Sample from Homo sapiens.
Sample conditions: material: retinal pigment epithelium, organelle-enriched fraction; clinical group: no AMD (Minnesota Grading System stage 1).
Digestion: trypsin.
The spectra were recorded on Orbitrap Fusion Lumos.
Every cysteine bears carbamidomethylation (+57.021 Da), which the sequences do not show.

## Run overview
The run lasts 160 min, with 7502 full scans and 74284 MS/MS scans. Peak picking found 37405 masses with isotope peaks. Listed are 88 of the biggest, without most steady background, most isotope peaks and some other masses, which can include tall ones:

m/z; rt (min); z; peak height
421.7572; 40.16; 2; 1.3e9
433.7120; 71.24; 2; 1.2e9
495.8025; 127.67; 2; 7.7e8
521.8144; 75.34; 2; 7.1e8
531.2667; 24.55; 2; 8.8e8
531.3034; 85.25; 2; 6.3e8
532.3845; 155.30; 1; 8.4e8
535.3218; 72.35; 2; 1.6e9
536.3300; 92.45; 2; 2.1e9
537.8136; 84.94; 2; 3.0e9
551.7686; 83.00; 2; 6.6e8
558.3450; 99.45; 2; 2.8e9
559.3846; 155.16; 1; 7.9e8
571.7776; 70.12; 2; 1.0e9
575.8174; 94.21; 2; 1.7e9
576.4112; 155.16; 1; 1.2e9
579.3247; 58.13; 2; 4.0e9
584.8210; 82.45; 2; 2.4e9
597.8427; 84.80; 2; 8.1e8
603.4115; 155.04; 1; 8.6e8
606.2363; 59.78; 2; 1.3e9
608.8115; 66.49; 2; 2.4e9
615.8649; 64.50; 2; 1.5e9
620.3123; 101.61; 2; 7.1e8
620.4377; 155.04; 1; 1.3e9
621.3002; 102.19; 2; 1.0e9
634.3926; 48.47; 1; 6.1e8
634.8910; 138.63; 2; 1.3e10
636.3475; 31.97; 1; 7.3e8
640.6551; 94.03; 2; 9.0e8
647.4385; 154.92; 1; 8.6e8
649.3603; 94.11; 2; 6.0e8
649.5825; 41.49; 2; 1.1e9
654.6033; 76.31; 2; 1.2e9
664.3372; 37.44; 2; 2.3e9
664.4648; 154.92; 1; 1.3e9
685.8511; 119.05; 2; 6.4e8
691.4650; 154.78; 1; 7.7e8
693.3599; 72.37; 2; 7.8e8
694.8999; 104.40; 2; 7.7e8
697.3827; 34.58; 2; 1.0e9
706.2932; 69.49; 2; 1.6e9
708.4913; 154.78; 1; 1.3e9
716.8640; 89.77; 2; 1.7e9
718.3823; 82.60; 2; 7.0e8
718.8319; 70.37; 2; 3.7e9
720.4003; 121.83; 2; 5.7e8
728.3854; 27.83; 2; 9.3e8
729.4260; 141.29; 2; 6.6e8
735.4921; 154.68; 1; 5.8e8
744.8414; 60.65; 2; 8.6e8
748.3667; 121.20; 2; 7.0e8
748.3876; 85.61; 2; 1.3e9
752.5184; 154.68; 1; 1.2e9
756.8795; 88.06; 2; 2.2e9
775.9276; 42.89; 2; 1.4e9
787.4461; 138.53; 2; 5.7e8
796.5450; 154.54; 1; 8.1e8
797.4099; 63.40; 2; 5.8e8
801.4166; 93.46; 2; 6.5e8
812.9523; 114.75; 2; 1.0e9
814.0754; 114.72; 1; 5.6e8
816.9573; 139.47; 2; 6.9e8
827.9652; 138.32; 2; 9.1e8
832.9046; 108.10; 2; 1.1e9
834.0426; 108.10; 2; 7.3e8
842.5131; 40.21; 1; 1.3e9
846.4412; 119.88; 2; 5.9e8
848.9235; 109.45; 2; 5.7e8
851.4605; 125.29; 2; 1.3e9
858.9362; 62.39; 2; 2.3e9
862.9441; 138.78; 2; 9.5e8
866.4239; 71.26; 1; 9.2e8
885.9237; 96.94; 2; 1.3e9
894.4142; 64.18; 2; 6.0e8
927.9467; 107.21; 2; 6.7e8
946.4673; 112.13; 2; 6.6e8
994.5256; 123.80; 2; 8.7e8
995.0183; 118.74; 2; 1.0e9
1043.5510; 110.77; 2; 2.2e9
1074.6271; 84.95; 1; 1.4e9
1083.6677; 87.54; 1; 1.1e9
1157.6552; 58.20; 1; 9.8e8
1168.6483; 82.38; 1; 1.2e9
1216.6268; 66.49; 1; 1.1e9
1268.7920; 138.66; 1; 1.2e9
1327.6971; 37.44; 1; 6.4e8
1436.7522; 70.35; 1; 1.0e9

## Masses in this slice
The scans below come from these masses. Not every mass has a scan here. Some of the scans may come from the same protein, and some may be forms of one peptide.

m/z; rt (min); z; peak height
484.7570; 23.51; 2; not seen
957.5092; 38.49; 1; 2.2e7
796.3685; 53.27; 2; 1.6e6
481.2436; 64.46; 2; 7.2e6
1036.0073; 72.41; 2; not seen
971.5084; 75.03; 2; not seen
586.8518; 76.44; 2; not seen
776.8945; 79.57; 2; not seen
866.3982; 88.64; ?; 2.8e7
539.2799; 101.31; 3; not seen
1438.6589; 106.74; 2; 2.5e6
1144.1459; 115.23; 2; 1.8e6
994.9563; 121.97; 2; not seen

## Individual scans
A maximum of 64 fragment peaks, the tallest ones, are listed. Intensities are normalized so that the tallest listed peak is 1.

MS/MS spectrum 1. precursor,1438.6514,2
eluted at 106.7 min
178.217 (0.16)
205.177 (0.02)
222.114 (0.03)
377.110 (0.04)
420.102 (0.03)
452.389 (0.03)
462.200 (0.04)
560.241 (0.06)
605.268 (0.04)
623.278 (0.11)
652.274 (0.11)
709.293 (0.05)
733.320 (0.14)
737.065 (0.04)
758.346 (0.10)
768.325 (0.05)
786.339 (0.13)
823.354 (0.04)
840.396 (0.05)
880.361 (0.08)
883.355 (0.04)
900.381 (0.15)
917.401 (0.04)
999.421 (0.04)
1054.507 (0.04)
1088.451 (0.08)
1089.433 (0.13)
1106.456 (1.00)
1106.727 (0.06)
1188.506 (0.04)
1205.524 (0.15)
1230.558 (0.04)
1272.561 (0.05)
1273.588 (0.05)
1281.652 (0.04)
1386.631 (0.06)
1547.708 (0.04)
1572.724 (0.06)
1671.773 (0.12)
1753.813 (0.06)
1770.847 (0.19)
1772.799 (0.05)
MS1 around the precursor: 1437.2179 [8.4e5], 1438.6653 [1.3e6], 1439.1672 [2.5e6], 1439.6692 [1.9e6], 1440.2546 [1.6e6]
Ranked matches: {"TCDIKDPSQNINWVVPEGGGGPAYNGM": "90%"}
Assigned peaks: 377.110 -> b3; 652.274 -> y6; 709.293 -> y7; 733.320 -> b6; 880.361 -> y10; 900.381 -> b8-NH3; 917.401 -> b8; 1088.451 -> y12-H2O; 1089.433 -> y12-NH3; 1106.456 -> y12; 1188.506 -> y13-NH3; 1205.524 -> y13; 1386.631 -> b12; 1572.724 -> b13; 1671.773 -> b14; 1753.813 -> b15-NH3; 1770.847 -> b15

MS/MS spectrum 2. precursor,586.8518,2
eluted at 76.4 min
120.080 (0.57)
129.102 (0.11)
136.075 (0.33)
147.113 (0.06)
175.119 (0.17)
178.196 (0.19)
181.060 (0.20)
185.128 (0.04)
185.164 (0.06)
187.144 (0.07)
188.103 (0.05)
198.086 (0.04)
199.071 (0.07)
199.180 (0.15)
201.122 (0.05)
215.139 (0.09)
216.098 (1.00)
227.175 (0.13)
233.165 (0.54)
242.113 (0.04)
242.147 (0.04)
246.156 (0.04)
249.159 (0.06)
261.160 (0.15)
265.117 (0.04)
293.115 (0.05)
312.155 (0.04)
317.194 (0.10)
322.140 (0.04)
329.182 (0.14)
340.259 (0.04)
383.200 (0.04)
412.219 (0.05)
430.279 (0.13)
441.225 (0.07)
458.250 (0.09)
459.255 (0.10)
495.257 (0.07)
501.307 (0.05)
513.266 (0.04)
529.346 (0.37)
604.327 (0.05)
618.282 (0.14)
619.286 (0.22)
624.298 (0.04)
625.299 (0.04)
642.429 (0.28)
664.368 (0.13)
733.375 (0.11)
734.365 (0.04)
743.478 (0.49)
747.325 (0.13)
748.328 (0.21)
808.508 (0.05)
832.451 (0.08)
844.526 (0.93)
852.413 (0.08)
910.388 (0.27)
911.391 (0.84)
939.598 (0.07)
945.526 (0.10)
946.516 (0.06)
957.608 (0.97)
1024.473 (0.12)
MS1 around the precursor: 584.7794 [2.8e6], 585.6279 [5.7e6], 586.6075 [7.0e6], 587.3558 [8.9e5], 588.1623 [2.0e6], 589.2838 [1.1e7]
Ranked matches: {"SQLTTIVLAAR": "99%"}
Assigned peaks: 175.119 -> y1; 185.128 -> int(LA); 187.144 -> int(LT-CO); 188.103 -> a2; 198.086 -> b2-H2O; 199.071 -> b2-NH3; 215.139 -> int(LT); 216.098 -> b2; 246.156 -> y2; 312.155 -> b3-NH3; 317.194 -> y3; 329.182 -> b3; 412.219 -> b4-H2O; 430.279 -> y4; 513.266 -> b5-H2O; 529.346 -> y5; 642.429 -> y6; 743.478 -> y7; 844.526 -> y8; 939.598 -> y9-H2O; 957.608 -> y9
Another precursor seems to contribute: FLYECPWR (2+, m/z 585.77): 261.160 -> b2; 458.250 -> y3; 618.282 -> y4; 747.325 -> y5; 910.388 -> y6

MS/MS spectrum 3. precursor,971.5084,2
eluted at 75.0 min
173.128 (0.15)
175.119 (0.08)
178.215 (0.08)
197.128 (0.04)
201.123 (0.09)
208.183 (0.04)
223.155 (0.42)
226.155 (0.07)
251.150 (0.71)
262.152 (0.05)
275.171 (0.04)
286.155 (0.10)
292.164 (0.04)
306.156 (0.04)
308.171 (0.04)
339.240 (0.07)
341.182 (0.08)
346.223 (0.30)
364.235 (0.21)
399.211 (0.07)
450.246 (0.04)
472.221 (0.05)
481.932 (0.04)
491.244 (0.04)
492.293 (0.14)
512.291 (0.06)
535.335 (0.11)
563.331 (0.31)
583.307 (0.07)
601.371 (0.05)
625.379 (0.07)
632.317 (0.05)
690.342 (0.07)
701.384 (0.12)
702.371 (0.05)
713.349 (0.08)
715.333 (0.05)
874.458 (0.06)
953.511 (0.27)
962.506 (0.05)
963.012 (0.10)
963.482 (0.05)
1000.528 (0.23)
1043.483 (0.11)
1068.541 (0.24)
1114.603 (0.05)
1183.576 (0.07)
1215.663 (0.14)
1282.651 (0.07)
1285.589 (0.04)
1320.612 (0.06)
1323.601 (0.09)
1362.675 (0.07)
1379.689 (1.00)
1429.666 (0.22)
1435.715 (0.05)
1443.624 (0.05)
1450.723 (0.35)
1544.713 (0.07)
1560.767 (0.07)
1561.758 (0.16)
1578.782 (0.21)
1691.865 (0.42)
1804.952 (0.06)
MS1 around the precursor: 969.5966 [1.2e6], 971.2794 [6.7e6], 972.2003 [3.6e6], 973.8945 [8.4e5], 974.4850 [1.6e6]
Ranked matches: {"HLLQAPVDDAQEILHSR": "99%"}
Assigned peaks: 175.119 -> y1; 197.128 -> int(PV); 223.155 -> a2; 251.150 -> b2; 262.152 -> y2; 346.223 -> b3-H2O; 364.235 -> b3; 399.211 -> y3; 492.293 -> b4; 512.291 -> y4; 535.335 -> a5; 563.331 -> b5; 625.379 -> y5; 690.342 -> y12++; 953.511 -> y8; 962.506 -> precursor-H2O++; 963.012 -> precursor-H2O++ M+1; 1068.541 -> y9; 1183.576 -> y10; 1282.651 -> y11; 1362.675 -> y12-NH3; 1379.689 -> y12; 1450.723 -> y13; 1560.767 -> y14-H2O; 1561.758 -> y14-NH3; 1578.782 -> y14; 1691.865 -> y15; 1804.952 -> y16

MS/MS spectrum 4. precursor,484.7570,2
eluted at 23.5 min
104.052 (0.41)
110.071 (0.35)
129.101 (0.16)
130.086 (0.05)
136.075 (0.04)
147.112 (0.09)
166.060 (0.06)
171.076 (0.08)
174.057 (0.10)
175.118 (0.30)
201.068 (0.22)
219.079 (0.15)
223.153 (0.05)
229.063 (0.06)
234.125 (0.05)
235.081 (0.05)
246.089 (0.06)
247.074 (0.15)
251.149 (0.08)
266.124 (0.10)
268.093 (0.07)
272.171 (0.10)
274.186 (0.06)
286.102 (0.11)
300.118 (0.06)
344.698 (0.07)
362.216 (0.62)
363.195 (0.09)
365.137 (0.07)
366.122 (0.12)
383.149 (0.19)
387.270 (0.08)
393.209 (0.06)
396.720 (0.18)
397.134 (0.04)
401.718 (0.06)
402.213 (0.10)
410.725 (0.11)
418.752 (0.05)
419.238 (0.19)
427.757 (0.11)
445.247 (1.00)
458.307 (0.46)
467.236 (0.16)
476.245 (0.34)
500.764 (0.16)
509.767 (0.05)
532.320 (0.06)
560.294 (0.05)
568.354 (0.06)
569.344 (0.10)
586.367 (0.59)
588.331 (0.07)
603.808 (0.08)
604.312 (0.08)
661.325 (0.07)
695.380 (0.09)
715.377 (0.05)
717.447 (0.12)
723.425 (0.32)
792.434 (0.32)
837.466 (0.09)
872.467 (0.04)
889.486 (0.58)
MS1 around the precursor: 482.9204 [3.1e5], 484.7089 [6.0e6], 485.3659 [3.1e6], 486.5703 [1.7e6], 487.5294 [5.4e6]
Ranked matches: {"MNHQALVR": "99%"}
Assigned peaks: 104.052 -> imm. M; 110.071 -> imm. H; 175.118 -> y1; 229.063 -> b2-NH3; 246.089 -> b2; 266.124 -> int(HQ); 274.186 -> y2; 362.216 -> y6++; 365.137 -> b3-H2O; 366.122 -> b3-NH3; 383.149 -> b3; 387.270 -> y3; 410.725 -> y7-NH3++; 419.238 -> y7++; 458.307 -> y4; 476.245 -> precursor-NH3++; 569.344 -> y5-NH3; 586.367 -> y5; 723.425 -> y6; 837.466 -> y7

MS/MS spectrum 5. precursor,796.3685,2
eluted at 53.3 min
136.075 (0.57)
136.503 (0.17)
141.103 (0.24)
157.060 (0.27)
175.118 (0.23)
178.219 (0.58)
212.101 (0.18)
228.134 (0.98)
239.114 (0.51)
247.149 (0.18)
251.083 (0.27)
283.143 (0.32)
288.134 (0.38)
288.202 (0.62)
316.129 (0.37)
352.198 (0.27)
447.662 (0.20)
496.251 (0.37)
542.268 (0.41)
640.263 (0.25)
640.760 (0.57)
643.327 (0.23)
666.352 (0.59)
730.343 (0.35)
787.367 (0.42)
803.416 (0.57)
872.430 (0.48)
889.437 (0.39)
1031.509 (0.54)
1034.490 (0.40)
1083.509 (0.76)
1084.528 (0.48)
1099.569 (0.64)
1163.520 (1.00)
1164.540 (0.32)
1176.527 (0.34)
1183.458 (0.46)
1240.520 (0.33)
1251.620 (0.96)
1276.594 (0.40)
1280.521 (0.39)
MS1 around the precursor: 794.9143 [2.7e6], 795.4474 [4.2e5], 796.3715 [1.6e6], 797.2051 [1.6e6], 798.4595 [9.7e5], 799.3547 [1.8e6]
Ranked matches: {"EWIECAHGIGYTR": "99%"}
Assigned peaks: 136.075 -> imm. Y; 175.118 -> y1; 228.134 -> int(GIG); 288.134 -> a2; 316.129 -> b2; 496.251 -> y4; 666.352 -> y6; 787.367 -> precursor-H2O++; 803.416 -> y7; 1034.490 -> y9; 1163.520 -> y10; 1276.594 -> y11

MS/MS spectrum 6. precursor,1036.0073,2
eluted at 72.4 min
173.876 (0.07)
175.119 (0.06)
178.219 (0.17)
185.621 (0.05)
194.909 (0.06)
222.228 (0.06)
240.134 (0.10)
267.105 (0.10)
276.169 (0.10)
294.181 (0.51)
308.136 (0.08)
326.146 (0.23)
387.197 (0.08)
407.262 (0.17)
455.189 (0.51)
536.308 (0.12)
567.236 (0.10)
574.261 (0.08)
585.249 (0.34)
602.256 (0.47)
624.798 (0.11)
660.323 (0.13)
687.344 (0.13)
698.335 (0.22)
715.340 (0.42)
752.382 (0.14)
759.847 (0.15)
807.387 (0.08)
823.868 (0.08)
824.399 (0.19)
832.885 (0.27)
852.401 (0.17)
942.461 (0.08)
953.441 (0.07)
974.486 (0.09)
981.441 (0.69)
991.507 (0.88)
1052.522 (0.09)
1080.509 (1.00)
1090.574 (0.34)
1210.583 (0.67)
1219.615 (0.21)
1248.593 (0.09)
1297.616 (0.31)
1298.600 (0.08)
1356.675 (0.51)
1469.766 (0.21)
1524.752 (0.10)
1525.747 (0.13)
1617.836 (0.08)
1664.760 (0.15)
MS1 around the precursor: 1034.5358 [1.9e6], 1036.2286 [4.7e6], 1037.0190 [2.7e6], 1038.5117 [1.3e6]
Ranked matches: {"STHEFLHEVPAASEEIFK": "99%"}
Assigned peaks: 240.134 -> int(PAA); 276.169 -> y2-H2O; 294.181 -> y2; 308.136 -> b3-H2O; 326.146 -> b3; 407.262 -> y3; 455.189 -> b4; 536.308 -> y4; 574.261 -> a5; 585.249 -> int(PAASEE); 602.256 -> b5; 624.798 -> b11++; 660.323 -> b12++; 687.344 -> a6; 715.340 -> b6; 752.382 -> y6; 823.868 -> b15-H2O++; 824.399 -> a7; 832.885 -> b15++; 852.401 -> b7; 953.441 -> a8; 974.486 -> y9-NH3; 981.441 -> b8; 991.507 -> y9; 1080.509 -> b9; 1090.574 -> y10; 1219.615 -> y11; 1248.593 -> b11; 1356.675 -> y12; 1469.766 -> y13; 1664.760 -> b15

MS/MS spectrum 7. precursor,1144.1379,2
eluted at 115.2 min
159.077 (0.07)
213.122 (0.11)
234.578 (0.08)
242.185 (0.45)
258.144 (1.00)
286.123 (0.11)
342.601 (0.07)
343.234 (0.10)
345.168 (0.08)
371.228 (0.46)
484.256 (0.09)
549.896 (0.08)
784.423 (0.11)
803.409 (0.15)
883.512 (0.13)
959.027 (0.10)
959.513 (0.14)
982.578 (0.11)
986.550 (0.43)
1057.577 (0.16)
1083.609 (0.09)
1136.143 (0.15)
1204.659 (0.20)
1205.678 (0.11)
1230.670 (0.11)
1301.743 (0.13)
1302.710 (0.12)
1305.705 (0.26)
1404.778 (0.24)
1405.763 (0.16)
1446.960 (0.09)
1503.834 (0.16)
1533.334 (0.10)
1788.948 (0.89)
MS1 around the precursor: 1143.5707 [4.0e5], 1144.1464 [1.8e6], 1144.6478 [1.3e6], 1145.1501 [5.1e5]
Ranked matches: {"TGVLKPGMVVTFAPVNVTTEVK": "90%"}
Assigned peaks: 159.077 -> b2; 242.185 -> int(LK); 258.144 -> b3; 286.123 -> int(PGM); 343.234 -> a4; 371.228 -> b4; 484.256 -> int(PGMVV); 784.423 -> b8; 883.512 -> b9; 959.027 -> y18++; 982.578 -> b10; 986.550 -> y9; 1057.577 -> y10; 1083.609 -> b11; 1204.659 -> y11; 1230.670 -> b12; 1301.743 -> b13; 1305.705 -> y12; 1404.778 -> y13; 1503.834 -> y14; 1788.948 -> y17

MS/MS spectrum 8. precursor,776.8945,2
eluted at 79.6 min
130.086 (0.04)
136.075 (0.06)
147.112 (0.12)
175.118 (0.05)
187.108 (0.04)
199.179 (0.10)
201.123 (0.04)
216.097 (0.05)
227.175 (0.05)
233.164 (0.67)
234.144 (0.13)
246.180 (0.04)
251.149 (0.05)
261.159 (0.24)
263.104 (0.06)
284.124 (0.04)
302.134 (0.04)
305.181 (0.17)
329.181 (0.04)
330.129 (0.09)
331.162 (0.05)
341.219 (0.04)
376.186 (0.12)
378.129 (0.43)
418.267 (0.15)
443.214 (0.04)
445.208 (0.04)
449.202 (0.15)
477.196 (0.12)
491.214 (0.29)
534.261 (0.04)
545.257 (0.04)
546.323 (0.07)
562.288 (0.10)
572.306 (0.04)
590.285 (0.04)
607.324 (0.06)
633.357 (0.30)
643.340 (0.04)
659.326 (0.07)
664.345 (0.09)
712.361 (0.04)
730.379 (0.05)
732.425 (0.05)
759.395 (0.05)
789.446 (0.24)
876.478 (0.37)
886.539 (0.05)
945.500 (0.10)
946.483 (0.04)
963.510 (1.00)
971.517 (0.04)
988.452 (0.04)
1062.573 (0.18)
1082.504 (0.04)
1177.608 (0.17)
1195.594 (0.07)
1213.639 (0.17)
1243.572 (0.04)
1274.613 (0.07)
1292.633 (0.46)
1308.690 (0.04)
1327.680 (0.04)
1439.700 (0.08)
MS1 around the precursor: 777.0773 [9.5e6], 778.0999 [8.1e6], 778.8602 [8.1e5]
Ranked matches: {"IFDDVSSGVSQLASK": "99%"}
Assigned peaks: 130.086 -> y1-NH3; 147.112 -> y1; 187.108 -> int(VS); 216.097 -> int(SQ); 233.164 -> a2; 234.144 -> y2; 261.159 -> b2; 263.104 -> int(FD); 284.124 -> int(DVS-H2O); 302.134 -> int(DVS); 305.181 -> y3; 329.181 -> int(SQL); 330.129 -> int(DDV); 331.162 -> int(VSSG); 376.186 -> b3; 378.129 -> int(FDD); 418.267 -> y4; 477.196 -> int(FDDV); 491.214 -> b4; 546.323 -> y5; 562.288 -> a5; 590.285 -> b5; 633.357 -> y6; 732.425 -> y7; 789.446 -> y8; 876.478 -> y9; 945.500 -> y10-H2O; 946.483 -> y10-NH3; 963.510 -> y10; 1062.573 -> y11; 1177.608 -> y12; 1274.613 -> y13-H2O; 1292.633 -> y13; 1439.700 -> y14

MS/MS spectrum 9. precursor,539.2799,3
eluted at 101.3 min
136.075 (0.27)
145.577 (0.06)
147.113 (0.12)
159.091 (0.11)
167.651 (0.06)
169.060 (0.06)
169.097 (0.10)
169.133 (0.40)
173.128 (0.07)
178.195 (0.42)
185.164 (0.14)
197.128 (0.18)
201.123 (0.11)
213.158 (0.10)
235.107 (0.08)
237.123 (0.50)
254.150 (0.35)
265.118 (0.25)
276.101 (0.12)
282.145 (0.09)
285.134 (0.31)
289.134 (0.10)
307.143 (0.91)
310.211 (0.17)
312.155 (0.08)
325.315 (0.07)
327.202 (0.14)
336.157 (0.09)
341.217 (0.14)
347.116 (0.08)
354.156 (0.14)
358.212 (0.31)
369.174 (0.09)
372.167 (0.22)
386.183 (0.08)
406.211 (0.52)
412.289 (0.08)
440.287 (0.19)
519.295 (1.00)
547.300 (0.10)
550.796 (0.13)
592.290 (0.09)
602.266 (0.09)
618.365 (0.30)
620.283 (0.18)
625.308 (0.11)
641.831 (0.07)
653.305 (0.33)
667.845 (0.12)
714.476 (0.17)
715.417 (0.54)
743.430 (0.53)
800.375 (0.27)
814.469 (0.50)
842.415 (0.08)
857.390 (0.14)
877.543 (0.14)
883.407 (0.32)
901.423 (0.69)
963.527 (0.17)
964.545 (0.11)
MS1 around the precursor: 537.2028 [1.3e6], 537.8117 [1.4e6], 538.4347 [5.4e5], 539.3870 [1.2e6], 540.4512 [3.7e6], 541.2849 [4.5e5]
Ranked matches: {"(-18.01)-EGISFHFTPVLVCK": "70%", "something unlisted": "30%"}
Assigned peaks: 147.113 -> y1; 169.060 -> b2; 169.133 -> int(PV-CO); 173.128 -> int(IS-CO); 185.164 -> int(VL-CO); 197.128 -> int(PV); 201.123 -> int(IS); 213.158 -> int(VL); 235.107 -> int(SF); 254.150 -> a3; 282.145 -> b3; 285.134 -> int(FH); 289.134 -> y2-H2O; 307.143 -> y2; 310.211 -> int(PVL); 354.156 -> int(SFH-H2O); 358.212 -> y6++; 369.174 -> b4; 372.167 -> int(SFH); 386.183 -> int(HFT); 406.211 -> y3; 519.295 -> y4; 550.796 -> y9++; 618.365 -> y5; 625.308 -> a6; 653.305 -> b6; 667.845 -> y11++; 715.417 -> y6; 800.375 -> b7; 883.407 -> b8-H2O; 901.423 -> b8; 963.527 -> y8

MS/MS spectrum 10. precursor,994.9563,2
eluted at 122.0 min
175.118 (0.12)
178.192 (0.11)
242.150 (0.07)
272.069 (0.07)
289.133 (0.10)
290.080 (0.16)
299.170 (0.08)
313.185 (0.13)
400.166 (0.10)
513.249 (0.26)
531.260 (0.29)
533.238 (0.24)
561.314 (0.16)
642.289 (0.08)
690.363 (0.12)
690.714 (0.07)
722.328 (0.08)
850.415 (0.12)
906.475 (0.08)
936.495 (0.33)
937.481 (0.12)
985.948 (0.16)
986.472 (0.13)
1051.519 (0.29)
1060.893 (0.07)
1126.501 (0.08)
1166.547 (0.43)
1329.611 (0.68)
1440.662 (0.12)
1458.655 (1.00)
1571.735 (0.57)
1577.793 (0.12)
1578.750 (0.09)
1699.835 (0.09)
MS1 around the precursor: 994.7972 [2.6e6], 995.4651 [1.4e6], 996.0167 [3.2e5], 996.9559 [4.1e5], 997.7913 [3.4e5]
Ranked matches: {"ECKIEYDDFVECLLR": "99%"}
Assigned peaks: 175.118 -> y1; 272.069 -> b2-H2O; 289.133 -> int(CK); 290.080 -> b2; 400.166 -> b3-H2O; 513.249 -> b4-H2O; 531.260 -> b4; 561.314 -> y4; 642.289 -> b5-H2O; 690.363 -> y5; 850.415 -> y13++; 936.495 -> y7; 985.948 -> precursor-H2O++; 1051.519 -> y8; 1166.547 -> y9; 1329.611 -> y10; 1458.655 -> y11; 1571.735 -> y12; 1699.835 -> y13

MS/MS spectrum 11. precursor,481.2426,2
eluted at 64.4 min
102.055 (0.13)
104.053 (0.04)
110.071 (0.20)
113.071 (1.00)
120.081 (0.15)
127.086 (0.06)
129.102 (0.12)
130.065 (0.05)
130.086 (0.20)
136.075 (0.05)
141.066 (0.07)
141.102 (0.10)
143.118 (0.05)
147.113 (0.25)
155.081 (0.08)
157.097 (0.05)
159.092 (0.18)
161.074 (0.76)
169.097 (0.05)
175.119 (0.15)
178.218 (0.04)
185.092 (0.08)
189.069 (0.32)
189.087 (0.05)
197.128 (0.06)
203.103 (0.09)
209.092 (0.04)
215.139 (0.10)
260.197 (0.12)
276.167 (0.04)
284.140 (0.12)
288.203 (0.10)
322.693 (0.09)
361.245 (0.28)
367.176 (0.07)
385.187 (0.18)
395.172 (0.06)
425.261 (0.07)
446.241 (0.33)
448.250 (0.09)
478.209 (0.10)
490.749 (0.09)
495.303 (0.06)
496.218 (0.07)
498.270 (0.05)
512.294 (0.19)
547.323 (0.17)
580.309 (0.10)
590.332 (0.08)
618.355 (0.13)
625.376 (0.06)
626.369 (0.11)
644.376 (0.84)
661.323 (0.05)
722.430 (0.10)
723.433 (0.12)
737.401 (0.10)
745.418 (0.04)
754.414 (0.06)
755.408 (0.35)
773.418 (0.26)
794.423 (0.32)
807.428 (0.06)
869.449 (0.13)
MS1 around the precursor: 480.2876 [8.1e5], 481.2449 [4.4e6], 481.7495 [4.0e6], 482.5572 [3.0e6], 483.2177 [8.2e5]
Ranked matches: {"GMEPWTLK": "99%"}
Assigned peaks: 102.055 -> imm. E; 104.053 -> imm. M; 129.102 -> y1-H2O; 130.086 -> y1-NH3; 147.113 -> y1; 159.092 -> imm. W; 161.074 -> a2; 189.069 -> b2; 197.128 -> int(TL-H2O); 215.139 -> int(TL); 260.197 -> y2; 284.140 -> int(PW); 322.693 -> y5++; 361.245 -> y3; 367.176 -> int(PWT-H2O); 385.187 -> int(PWT); 498.270 -> int(PWTL); 547.323 -> y4; 626.369 -> y5-H2O; 644.376 -> y5; 755.408 -> y6-H2O; 773.418 -> y6

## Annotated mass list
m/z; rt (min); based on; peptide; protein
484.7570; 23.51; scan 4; MNHQALVR; BPNT2
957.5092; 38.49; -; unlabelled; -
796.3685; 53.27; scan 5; EWIECAHGIGYTR; NDUFS5
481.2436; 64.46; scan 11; GMEPWTLK; ETFDH
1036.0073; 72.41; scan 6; STHEFLHEVPAASEEIFK; VPS16
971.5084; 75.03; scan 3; HLLQAPVDDAQEILHSR; SEC23A
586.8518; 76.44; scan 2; SQLTTIVLAAR; TMEM165
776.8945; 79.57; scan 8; IFDDVSSGVSQLASK; ARFGAP1
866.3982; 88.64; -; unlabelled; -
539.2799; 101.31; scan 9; (-18.01)-EGISFHFTPVLVCK (uncertain); ADPGK, if the peptide is right
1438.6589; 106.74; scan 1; TCDIKDPSQNINWVVPEGGGGPAYNGM; ETFDH
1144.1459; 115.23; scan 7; TGVLKPGMVVTFAPVNVTTEVK; EEF1A1 (or a close relative)
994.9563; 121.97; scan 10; ECKIEYDDFVECLLR; NDUFS5

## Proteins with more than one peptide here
- Scans 1 and 11: 2 peptides of Electron transfer flavoprotein-ubiquinone oxidoreductase, mitochondrial (ETFDH, Q16134). These scans cover residues 480-487 and 591-617 of its 617 residues.
- Scans 5 and 10: 2 peptides of NADH dehydrogenase [ubiquinone] iron-sulfur protein 5 (NDUFS5, O43920). These scans cover residues 39-51 and 55-69 of its 106 residues.